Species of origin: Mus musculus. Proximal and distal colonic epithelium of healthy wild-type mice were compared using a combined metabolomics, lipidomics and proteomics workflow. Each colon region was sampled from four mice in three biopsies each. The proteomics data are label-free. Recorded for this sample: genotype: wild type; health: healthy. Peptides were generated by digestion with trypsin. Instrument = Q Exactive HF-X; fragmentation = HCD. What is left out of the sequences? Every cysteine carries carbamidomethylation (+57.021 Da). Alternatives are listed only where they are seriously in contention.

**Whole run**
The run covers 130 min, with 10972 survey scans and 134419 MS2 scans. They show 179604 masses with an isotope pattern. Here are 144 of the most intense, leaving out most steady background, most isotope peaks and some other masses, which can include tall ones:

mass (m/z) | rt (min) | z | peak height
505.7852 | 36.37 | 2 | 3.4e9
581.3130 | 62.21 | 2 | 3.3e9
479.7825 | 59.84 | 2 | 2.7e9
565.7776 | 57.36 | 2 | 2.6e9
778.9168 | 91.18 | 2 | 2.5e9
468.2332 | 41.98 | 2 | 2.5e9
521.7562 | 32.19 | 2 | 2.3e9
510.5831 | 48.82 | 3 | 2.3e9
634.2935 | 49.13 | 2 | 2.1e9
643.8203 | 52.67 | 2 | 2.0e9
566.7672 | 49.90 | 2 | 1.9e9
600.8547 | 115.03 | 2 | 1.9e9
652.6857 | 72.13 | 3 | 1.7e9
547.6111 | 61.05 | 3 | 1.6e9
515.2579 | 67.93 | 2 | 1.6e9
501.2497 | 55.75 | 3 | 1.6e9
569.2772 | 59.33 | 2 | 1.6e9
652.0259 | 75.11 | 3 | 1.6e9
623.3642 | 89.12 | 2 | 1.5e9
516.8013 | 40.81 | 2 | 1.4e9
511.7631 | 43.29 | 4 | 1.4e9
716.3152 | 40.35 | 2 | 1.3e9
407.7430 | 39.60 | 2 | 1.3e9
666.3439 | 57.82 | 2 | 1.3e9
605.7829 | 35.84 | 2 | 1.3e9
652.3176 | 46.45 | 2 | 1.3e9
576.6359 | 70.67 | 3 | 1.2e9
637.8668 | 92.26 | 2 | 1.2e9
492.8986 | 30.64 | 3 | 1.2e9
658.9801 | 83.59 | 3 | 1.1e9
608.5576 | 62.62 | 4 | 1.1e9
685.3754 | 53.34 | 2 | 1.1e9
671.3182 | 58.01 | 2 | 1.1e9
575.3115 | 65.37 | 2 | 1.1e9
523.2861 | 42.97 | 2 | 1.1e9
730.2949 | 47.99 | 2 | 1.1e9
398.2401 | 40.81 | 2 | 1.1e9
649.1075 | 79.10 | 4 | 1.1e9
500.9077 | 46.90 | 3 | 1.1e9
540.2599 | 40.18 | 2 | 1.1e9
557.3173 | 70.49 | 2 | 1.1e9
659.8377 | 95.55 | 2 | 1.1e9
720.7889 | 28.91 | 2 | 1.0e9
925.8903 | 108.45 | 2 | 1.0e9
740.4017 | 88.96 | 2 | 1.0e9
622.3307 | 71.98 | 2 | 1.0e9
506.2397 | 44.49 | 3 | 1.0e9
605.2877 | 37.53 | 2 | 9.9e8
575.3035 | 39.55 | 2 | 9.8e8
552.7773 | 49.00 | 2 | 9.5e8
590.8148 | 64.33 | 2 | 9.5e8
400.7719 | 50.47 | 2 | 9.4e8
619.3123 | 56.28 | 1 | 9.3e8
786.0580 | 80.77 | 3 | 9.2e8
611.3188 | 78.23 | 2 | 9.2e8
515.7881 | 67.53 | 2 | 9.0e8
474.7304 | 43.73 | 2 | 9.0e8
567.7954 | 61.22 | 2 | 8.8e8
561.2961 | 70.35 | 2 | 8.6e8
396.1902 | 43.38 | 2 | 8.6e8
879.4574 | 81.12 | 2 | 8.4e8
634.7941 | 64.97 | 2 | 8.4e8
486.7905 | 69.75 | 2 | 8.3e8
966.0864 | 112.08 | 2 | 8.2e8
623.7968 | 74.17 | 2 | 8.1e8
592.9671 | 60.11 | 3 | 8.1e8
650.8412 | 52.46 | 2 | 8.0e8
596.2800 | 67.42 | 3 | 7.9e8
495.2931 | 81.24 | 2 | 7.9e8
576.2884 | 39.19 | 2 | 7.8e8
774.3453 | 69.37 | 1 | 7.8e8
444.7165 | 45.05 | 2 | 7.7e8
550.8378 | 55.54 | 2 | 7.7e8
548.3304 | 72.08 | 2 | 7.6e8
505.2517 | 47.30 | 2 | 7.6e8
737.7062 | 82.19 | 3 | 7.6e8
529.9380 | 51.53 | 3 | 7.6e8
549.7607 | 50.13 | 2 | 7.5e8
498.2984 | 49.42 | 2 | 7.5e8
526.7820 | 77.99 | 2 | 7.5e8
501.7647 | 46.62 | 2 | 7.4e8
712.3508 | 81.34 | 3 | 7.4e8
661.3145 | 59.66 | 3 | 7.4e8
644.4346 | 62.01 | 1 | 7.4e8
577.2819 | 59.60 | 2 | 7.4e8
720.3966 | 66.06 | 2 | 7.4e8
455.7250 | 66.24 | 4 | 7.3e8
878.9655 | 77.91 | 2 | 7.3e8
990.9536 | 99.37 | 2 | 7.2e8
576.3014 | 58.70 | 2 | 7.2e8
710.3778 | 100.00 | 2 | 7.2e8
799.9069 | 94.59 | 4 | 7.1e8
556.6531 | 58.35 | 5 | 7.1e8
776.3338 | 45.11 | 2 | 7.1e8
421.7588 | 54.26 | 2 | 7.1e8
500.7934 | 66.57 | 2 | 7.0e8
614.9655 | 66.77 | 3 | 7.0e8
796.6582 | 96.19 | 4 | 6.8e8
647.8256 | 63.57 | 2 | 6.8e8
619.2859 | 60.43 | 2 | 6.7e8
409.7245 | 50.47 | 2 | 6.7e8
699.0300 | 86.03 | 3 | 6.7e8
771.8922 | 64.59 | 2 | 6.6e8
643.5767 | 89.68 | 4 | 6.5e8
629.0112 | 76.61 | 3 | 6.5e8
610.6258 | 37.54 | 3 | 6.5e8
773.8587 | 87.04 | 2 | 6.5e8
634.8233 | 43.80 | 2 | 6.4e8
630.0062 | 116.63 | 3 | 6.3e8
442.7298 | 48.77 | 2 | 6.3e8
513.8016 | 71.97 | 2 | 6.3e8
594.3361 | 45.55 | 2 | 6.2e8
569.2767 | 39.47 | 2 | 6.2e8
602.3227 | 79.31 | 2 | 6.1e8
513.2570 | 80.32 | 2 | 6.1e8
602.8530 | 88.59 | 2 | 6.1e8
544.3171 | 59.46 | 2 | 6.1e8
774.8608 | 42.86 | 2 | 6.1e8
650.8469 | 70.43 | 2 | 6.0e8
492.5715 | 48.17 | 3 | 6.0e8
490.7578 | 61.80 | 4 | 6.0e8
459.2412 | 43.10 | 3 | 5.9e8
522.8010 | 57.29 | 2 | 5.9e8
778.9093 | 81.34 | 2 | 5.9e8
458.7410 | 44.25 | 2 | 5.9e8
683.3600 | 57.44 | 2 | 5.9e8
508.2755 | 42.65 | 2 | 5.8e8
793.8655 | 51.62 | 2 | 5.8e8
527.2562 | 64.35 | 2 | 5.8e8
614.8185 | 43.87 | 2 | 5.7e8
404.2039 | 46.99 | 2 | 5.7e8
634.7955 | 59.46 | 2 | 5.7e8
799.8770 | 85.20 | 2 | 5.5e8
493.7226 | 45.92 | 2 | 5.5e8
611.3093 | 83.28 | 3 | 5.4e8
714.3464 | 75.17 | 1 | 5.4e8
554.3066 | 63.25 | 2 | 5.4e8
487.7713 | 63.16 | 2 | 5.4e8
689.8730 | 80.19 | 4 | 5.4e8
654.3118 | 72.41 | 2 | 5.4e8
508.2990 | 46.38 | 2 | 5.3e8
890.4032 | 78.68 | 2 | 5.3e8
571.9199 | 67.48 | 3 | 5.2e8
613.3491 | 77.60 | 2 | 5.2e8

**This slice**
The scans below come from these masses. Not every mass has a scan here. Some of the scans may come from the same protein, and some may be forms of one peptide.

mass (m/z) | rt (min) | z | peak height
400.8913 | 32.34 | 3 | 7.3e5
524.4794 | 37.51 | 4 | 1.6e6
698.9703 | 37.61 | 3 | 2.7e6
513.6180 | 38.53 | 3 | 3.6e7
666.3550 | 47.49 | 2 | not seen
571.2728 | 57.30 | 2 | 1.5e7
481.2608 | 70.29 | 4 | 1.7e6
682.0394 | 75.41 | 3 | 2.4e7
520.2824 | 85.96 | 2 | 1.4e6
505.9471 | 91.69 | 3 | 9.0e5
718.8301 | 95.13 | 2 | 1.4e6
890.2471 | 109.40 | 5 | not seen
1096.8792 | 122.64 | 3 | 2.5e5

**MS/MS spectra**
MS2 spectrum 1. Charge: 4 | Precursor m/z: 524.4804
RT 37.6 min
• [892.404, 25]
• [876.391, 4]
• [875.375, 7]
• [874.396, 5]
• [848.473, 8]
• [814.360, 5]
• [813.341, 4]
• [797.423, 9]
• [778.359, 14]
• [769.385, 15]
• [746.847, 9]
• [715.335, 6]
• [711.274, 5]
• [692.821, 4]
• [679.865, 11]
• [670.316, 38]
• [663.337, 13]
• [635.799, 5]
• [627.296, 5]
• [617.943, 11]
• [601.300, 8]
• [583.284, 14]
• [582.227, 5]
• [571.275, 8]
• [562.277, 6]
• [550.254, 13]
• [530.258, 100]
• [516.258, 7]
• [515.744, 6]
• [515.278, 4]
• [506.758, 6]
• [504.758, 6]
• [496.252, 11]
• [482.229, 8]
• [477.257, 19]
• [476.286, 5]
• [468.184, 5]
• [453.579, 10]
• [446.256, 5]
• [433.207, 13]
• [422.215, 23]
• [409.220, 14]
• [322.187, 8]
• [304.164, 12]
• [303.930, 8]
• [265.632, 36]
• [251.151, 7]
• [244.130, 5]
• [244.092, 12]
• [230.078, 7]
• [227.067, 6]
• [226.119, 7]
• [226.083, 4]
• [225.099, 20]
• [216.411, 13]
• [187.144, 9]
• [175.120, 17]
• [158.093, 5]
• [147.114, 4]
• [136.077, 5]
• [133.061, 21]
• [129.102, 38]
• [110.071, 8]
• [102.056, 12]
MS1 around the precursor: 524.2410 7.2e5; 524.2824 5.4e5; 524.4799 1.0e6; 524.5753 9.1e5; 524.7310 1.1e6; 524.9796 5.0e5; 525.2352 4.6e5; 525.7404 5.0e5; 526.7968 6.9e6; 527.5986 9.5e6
Candidates, best first:
1. DQSHNENEEDKVSSSSFR, 0.99
Annotated peaks: 670.316 y6+, 175.120 y1+, 769.385 y7+, 583.284 y5+, 409.220 y3+, 244.092 b2+, 102.056 imm. E, 617.943 y16+++, 496.252 y4+, 110.071 imm. H, 571.275 y10++, 322.187 y2+, 227.067 b2-NH3+, 506.758 y9++, 562.277 y10-H2O++, 711.274 b6+, 158.093 y1-NH3+, 814.360 y14++, 635.799 y11++, 468.184 b4+, 582.227 b5+, 692.821 y12++, 226.083 b2-H2O+

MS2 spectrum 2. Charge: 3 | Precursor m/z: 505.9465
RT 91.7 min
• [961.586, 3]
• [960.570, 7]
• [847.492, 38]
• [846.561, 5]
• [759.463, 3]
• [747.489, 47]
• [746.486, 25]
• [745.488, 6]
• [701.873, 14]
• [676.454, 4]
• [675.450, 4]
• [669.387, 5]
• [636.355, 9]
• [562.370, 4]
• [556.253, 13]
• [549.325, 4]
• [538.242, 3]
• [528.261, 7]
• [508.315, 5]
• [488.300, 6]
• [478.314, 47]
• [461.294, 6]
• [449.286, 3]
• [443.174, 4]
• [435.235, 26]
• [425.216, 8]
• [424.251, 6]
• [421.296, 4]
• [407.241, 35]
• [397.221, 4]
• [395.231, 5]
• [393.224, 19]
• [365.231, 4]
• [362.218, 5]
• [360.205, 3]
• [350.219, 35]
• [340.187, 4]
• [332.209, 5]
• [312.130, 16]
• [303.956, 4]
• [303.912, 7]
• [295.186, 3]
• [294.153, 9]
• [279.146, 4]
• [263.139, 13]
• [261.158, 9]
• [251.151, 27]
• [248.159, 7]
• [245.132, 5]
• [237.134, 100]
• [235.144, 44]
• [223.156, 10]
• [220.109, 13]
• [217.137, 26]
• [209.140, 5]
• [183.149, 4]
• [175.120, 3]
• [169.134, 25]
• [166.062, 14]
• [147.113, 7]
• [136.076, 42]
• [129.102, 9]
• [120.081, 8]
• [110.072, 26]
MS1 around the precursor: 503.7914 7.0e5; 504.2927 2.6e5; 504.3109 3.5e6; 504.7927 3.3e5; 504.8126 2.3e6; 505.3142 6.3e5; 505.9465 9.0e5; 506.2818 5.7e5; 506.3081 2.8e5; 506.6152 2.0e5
Candidates, best first:
1. IMSSHLPIELFTK, 0.99
Annotated peaks: 847.492 y7+, 435.235 internal SHLP, 110.072 imm. H, 217.137 a2+, 312.130 internal SSH, 701.873 y12++, 556.253 b5+, 129.102 y1-H2O+, 636.355 y11++, 120.081 imm. F, 425.216 internal SSHL, 960.570 y8+, 528.261 a5+, 147.113 y1+, 248.159 y2+, 424.251 y7++, 245.132 b2+, 508.315 y4+, 395.231 y3+, 443.174 internal MSSH, 340.187 internal PIE, 549.325 y9++, 538.242 b5-H2O+

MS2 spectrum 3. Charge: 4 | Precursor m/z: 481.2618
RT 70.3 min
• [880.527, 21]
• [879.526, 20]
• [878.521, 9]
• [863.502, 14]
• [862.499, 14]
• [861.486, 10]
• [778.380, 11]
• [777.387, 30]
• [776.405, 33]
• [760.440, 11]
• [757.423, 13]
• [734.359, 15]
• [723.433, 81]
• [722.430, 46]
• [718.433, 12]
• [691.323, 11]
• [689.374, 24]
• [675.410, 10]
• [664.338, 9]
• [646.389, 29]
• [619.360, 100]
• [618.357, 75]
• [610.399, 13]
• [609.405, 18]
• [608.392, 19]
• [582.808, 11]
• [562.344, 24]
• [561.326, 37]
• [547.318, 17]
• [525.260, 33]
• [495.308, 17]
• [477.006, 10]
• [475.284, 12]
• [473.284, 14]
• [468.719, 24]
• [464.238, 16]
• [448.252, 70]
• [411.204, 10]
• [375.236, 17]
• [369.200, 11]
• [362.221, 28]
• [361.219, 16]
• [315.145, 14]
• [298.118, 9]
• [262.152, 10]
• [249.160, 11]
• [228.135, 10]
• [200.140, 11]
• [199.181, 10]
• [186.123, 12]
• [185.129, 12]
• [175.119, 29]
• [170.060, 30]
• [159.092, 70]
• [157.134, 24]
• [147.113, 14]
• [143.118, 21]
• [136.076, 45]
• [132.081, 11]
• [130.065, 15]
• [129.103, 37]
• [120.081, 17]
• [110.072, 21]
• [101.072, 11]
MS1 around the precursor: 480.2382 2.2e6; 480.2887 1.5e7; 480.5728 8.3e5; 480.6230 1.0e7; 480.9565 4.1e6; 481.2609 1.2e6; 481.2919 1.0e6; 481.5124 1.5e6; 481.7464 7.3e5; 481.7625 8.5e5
Candidates, best first:
1. LKNLGAYIIDSDHLGHR, 0.90
Annotated peaks: 136.076 imm. Y, 525.260 y9++, 175.119 y1+, 468.719 y8++, 110.072 imm. H, 760.440 b7+, 369.200 y3+, 411.204 y7++, 477.006 prec-NH3++++

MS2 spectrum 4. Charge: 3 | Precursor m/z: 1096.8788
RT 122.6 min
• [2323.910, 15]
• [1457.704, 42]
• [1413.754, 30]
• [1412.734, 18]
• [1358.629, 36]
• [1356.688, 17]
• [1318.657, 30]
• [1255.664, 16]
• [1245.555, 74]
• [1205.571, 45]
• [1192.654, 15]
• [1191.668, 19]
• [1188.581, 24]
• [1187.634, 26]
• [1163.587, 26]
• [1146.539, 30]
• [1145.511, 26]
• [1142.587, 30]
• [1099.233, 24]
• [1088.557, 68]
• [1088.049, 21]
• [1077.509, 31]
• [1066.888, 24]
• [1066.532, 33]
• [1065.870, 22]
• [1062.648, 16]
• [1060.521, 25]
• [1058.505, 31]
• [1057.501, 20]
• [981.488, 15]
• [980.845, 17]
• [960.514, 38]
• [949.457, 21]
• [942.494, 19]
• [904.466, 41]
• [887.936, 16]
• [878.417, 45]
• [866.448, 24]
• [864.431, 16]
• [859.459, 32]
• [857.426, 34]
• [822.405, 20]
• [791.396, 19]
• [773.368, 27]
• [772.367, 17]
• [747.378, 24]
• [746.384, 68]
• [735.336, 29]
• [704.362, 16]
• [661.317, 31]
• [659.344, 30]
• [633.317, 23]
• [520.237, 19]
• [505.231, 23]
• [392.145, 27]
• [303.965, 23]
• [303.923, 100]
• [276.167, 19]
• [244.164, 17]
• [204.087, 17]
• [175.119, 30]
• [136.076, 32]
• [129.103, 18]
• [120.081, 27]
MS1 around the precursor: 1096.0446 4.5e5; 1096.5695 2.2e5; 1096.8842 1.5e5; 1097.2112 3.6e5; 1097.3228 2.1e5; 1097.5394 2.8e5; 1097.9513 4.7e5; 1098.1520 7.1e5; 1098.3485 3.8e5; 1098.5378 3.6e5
Candidates, best first:
1. FLRDYDTFSPVAEDISLLQQASSALDETR isolated at M+1, 0.90
Annotated peaks: 878.417 y8+, 1205.571 y11+, 136.076 imm. Y, 1058.505 b8+, 1077.509 y10+, 1413.754 y13-H2O+, 175.119 y1+, 1318.657 y12+, 773.368 y7-H2O+, 120.081 imm. F, 1145.511 b9+, 633.317 y5+, 949.457 y9+, 520.237 y4+, 276.167 y2+, 791.396 y7+, 704.362 y6+

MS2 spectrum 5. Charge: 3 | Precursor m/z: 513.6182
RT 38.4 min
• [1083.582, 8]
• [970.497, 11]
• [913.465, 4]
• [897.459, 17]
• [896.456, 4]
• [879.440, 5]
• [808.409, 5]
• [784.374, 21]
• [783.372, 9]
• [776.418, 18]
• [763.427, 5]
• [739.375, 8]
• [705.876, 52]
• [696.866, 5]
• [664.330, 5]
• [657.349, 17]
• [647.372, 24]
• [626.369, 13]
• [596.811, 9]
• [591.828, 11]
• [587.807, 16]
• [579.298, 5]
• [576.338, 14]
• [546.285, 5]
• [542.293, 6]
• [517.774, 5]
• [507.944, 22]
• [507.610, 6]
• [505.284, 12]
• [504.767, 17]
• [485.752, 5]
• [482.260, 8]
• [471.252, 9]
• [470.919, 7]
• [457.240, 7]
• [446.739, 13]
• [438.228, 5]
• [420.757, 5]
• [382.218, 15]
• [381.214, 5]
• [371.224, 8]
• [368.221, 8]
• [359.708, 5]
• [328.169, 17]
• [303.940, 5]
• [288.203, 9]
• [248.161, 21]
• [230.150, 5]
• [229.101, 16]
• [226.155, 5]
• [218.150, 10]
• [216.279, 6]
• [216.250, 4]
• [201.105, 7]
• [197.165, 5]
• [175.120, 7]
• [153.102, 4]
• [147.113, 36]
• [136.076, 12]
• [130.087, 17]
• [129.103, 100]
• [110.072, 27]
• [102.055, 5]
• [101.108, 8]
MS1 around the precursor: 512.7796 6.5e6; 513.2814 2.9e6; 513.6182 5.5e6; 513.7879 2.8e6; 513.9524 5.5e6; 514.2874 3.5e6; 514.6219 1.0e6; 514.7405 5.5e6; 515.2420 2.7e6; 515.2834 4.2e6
Candidates, best first:
1. KPMVLGHEAAGTVTK, 0.99
Annotated peaks: 129.103 y1-H2O+, 705.876 y14++, 147.113 y1+, 110.072 imm. H, 647.372 y7+, 507.944 prec-NH3+++, 248.161 y2+, 776.418 y8+, 130.087 y1-NH3+, 657.349 y13++, 328.169 internal PMV, 587.807 b12-H2O++, 229.101 internal PM, 382.218 b7++, 576.338 y6+, 626.369 b6+, 446.739 b8++, 970.497 y10+, 591.828 y12++, 596.811 b12++, 471.252 y14+++ isotope, 1083.582 y11+, 482.260 b9++, 101.108 a1+, 201.105 internal PM-CO, 470.919 y14+++, 457.240 y9++, 542.293 y11++, 507.610 prec-H2O+++, 230.150 y2-H2O+, 102.055 imm. E, 696.866 b14++, 485.752 y10++, 226.155 b2+, 517.774 b10++, 763.427 b7+, 438.228 b8-NH3++, 546.285 b11++, 896.456 y9-NH3+

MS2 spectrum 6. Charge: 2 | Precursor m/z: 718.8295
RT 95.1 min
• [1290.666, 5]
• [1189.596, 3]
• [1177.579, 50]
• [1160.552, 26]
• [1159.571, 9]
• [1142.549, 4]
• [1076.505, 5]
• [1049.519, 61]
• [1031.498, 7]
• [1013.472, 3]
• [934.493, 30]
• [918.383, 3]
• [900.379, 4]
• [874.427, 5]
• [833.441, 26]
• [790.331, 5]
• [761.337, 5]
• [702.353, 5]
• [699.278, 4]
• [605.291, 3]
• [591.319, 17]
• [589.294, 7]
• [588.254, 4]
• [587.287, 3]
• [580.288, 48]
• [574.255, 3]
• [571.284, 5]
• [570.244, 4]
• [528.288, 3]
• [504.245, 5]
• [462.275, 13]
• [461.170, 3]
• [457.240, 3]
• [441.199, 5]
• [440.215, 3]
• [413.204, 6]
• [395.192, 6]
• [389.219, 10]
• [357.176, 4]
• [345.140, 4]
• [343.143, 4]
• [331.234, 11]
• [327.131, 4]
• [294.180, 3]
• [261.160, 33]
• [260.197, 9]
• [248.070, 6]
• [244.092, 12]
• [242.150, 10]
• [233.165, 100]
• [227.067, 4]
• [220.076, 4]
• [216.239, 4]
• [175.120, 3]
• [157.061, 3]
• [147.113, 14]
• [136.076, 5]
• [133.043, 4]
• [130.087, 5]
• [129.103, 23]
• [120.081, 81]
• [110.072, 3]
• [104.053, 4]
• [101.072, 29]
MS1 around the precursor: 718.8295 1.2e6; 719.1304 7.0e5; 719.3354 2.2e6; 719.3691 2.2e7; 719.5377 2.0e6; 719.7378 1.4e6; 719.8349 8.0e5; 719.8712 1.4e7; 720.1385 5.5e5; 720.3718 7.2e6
Candidates, best first:
1. CSLDQSFAAYFK, 0.99
Annotated peaks: 120.081 imm. F, 101.072 imm. Q, 129.103 y1-H2O+, 147.113 y1+, 248.070 b2+, 130.087 y1-NH3+, 136.076 imm. Y, 1076.505 y9+, 343.143 b3-H2O+, 220.076 a2+, 133.043 a1+, 294.180 y2+, 457.240 y3+, 1189.596 y10+, 440.215 y3-NH3+, 528.288 y4+
Further peaks fit a co-eluting peptide: FLQDTIEEMALK/2 at m/z 719.37, with 260.197 y2+, 261.160 b2+, 331.234 y3+, 389.219 b3+, 462.275 y4+, 504.245 b4+, 591.319 y5+, 605.291 b5+, 833.441 y7+, 934.493 y8+, 1049.519 y9+, 1177.579 y10+, 1290.666 y11+

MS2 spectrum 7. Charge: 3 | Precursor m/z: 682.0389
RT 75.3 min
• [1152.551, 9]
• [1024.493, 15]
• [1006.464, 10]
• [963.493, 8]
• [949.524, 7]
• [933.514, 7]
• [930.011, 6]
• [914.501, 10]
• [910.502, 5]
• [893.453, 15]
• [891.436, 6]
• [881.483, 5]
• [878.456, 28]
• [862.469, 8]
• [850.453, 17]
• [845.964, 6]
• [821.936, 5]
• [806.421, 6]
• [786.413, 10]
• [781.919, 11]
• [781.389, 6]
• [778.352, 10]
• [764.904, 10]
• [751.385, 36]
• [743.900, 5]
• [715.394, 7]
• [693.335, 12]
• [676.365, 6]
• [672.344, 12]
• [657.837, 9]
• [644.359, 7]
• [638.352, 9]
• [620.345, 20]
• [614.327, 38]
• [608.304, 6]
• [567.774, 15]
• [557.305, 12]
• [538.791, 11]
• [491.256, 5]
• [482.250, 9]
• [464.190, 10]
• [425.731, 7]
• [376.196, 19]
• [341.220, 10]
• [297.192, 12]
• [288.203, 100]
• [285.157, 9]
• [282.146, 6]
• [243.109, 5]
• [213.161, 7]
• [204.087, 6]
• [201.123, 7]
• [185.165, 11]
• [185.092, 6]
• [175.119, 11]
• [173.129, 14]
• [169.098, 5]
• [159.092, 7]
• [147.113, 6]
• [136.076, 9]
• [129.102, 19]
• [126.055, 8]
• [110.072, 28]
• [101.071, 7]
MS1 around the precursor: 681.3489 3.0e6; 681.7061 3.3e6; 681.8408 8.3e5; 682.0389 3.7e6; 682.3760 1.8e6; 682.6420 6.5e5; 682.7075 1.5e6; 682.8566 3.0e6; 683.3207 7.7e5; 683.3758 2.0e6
Candidates, best first:
1. [+43.0058]-AAPAKGENLSLVVHGPGDIR, 0.85
Annotated peaks: 288.203 y2+, 614.327 y6+, 751.385 y7+, 110.072 imm. H, 620.345 y18+++, 376.196 y7++, 850.453 y8+, 173.129 internal LS-CO, 557.305 y5+, 297.192 internal PAK, 175.119 y1+, 781.919 y15++, 185.165 internal LV-CO, 638.352 b13-H2O++, 949.524 y9+, 213.161 internal LV, 425.731 y8++, 201.123 internal LS, 845.964 y16++, 930.011 y18++, 676.365 prec-NH3+++, 169.098 internal AP, 881.483 y17++

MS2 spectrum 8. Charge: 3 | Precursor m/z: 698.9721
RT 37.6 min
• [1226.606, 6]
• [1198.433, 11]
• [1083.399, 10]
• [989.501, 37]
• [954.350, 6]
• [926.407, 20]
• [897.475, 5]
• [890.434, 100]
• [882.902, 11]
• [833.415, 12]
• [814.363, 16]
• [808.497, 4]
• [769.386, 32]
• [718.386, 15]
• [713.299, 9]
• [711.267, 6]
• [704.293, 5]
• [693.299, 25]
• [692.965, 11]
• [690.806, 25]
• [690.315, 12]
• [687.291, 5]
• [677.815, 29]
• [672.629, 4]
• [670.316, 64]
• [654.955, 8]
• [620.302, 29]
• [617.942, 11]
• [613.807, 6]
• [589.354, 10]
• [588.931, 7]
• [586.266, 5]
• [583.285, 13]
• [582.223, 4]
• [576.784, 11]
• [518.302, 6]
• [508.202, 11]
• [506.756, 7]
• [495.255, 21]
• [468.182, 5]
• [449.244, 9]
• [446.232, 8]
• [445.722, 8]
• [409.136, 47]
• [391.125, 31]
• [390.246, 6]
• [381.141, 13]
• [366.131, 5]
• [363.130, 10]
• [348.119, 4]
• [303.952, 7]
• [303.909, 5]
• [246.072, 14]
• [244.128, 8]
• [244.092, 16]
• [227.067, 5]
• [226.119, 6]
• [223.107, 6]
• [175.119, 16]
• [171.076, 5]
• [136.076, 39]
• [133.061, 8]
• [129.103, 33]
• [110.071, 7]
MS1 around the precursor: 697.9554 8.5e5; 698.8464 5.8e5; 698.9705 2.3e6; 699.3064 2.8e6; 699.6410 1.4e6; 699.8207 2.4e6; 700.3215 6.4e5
Same neutral mass as scan 1, at another charge and at about the same time. Recurring here: that scan's b6+, y1+, y5+, y6+, y7+, y9++, y14++ and y16+++.
Candidates, best first:
1. DQSHNENEEDKVSSSSFR, 0.99
Annotated peaks: 670.316 y6+, 769.386 y7+, 693.299 prec-NH3+++, 926.407 y16++, 814.363 y14++, 175.119 y1+, 244.092 b2+, 583.285 y5+, 1198.433 b10+, 692.965 prec-H2O+++, 882.902 y15++, 617.942 y16+++, 1083.399 b9+, 713.299 b12++, 449.244 y8++, 588.931 y15+++, 110.071 imm. H, 506.756 y9++, 954.350 b8+, 711.267 b6+, 468.182 b4+, 897.475 y8+, 704.293 b12-H2O++, 227.067 b2-NH3+, 582.223 b5+

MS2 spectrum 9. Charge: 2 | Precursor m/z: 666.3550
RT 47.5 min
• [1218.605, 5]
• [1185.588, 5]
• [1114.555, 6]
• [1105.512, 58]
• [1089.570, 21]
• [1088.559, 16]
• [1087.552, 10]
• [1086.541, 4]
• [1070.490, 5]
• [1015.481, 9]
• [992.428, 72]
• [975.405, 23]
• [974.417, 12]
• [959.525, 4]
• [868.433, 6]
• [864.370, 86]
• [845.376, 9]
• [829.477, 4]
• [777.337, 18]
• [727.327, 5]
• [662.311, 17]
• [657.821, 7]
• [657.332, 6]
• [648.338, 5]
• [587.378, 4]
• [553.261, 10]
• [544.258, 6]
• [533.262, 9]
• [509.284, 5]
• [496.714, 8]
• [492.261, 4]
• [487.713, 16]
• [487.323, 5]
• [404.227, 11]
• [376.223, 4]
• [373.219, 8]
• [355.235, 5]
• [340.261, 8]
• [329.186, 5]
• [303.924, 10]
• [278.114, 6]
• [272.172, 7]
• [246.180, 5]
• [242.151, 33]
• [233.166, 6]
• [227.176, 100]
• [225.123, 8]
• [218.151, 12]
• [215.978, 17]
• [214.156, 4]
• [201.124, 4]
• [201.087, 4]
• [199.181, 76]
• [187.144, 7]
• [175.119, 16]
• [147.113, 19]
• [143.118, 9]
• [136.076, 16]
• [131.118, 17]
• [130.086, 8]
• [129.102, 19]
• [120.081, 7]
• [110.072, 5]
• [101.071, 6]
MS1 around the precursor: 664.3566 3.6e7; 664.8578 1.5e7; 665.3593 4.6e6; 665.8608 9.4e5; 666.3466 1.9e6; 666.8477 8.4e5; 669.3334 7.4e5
Candidates, best first:
1. LAREEMDVAVAK, 0.90
Annotated peaks: 129.102 y1-H2O+, 147.113 y1+, 218.151 y2+, 1015.481 b9+, 845.376 b7+, 130.086 y1-NH3+, 1114.555 b10+, 1185.588 b11+, 1218.605 y11+, 487.323 y5+, 201.124 y2-NH3+

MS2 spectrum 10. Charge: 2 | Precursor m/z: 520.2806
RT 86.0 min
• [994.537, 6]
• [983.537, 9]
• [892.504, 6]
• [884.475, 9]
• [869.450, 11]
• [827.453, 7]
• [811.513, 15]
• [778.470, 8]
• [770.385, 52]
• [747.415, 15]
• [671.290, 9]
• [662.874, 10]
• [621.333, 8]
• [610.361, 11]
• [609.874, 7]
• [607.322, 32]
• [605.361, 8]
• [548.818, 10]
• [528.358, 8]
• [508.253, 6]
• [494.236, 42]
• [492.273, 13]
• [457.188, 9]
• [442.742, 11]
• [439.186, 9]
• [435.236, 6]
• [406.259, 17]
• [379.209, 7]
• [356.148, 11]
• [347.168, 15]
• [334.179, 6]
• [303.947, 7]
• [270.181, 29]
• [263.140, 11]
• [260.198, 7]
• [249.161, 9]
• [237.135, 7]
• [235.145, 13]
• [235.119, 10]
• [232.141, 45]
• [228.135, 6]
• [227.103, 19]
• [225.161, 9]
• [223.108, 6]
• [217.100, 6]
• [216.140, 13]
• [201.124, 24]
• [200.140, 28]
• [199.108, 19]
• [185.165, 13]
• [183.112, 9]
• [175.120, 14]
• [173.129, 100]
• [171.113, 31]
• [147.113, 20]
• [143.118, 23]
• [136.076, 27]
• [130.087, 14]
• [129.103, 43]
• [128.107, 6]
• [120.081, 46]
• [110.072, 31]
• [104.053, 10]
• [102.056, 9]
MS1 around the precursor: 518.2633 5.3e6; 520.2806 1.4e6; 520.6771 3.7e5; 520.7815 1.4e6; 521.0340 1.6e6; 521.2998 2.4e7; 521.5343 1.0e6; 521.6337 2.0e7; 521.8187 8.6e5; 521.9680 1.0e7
Candidates, best first:
1. GLVYIFN[+0.9840]GR, 0.99
Annotated peaks: 770.385 y6+, 120.081 imm. F, 232.141 y2+, 494.236 y4+, 607.322 y5+, 171.113 b2+, 270.181 b3+, 136.076 imm. Y, 143.118 a2+, 347.168 y3+, 175.120 y1+, 869.450 y7+

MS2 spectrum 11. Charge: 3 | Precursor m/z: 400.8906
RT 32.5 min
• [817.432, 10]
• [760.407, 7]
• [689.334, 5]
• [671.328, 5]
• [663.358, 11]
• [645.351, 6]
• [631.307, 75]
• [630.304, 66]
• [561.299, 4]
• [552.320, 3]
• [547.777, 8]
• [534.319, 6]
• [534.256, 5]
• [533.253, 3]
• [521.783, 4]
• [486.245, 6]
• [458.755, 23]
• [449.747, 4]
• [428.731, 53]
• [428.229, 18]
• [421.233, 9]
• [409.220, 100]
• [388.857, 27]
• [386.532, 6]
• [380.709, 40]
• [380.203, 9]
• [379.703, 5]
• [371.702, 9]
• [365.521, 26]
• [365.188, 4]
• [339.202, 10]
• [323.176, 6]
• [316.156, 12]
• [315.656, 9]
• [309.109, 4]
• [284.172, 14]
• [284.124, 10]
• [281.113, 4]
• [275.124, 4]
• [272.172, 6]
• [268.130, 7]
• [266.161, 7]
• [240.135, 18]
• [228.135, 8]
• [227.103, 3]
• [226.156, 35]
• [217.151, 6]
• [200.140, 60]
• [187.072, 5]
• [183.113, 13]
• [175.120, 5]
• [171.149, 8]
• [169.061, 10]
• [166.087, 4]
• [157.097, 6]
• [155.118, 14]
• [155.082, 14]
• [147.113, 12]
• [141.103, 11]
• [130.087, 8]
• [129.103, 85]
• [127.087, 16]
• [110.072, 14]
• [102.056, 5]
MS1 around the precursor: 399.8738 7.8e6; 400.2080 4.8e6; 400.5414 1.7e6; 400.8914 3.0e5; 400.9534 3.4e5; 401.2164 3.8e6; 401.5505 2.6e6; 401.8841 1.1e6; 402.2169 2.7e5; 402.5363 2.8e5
Candidates, best first:
1. NIRKPCSPTK, 0.45
Annotated peaks: 409.220 y7++, 129.103 y1-H2O+, 200.140 a2+, 428.731 b7++, 147.113 y1+, 817.432 y7+, 130.087 y1-NH3+, 228.135 b2+, 671.328 y6-H2O+, 689.334 y6+

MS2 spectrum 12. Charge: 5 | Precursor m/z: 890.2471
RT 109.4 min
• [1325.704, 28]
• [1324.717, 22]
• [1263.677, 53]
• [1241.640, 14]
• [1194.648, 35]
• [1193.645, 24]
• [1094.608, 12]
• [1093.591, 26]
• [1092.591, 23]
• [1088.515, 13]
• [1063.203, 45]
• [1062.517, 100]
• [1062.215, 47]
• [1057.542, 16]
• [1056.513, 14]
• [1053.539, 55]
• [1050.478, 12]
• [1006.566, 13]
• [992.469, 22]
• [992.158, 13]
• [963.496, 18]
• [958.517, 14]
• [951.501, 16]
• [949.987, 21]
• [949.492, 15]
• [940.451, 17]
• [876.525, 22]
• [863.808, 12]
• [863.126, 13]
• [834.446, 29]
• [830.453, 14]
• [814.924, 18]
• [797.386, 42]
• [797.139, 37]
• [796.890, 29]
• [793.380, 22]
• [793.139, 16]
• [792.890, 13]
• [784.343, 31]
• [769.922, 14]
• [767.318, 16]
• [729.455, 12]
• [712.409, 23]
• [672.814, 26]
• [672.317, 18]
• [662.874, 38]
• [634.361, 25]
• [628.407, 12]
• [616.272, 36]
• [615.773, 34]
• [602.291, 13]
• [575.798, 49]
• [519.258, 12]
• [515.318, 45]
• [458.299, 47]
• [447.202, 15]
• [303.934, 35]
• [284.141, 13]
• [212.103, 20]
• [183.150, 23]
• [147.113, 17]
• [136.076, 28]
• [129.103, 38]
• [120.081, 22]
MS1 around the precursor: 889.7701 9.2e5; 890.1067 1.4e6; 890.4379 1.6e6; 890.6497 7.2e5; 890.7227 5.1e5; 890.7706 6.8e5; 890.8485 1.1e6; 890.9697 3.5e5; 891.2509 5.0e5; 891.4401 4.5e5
Candidates, best first:
1. GVSSPDHIFLPIPNWEYKENPETEEDVGPIVQHIYELR, 0.90
Annotated peaks: 1053.539 b10+, 1263.677 b12+, 575.798 b11++, 129.103 a2+, 662.874 y11++, 834.446 y14++, 136.076 imm. Y, 634.361 y10++, 712.409 y12++, 793.380 b8+, 120.081 imm. F, 949.987 y16++ isotope, 940.451 b9+, 949.492 y16++, 769.922 y13++, 958.517 y7+, 830.453 y6+
Further peaks fit a co-eluting peptide: QGTHCTVPWYIMTSEFTLGPTIK/3 at m/z 889.77, with 147.113 y1+, 458.299 y4+, 515.318 y5+, 628.407 y6+, 729.455 y7+, 784.343 b7+, 876.525 y8+, 1092.591 y10+, 1193.645 y11+

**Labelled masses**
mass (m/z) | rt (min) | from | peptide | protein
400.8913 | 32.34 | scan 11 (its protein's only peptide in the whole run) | NIRKPCSPTK (only a guess) | Rnf17, if the peptide is right (rests on one peptide)
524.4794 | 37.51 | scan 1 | DQSHNENEEDKVSSSSFR | Coasy
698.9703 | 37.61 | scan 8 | DQSHNENEEDKVSSSSFR | Coasy
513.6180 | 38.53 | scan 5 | KPMVLGHEAAGTVTK | Sord
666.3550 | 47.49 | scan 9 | LAREEMDVAVAK | Coasy
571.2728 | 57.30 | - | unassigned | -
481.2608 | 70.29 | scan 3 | LKNLGAYIIDSDHLGHR | Coasy
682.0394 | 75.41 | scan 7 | [+43.0058]-AAPAKGENLSLVVHGPGDIR | Sord
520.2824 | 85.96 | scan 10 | GLVYIFN[+0.9840]GR | Itgav
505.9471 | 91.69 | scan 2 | IMSSHLPIELFTK | Sult2b1
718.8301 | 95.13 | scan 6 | CSLDQSFAAYFK | Nmi
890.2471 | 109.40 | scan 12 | GVSSPDHIFLPIPNWEYKENPETEEDVGPIVQHIYELR | Itgav
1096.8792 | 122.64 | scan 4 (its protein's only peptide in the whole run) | FLRDYDTFSPVAEDISLLQQASSALDETR isolated at M+1 | Ascc2 (rests on one peptide)

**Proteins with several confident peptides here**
- Scans 1, 3, 8 and 9: 3 peptides of Bifunctional coenzyme A synthase (Coasy, Q9DBL7). These scans cover residues 319-336, 377-393 and 450-461 of its 563 residues.
- Scans 5 and 7: 2 peptides of Sorbitol dehydrogenase (Sord, Q64442). These scans cover residues 2-21 and 64-78 of its 357 residues.
- Scans 10 and 12: 2 peptides of Integrin alpha-V (Itgav, P43406). These scans cover residues 401-409 and 776-813 of its 1044 residues.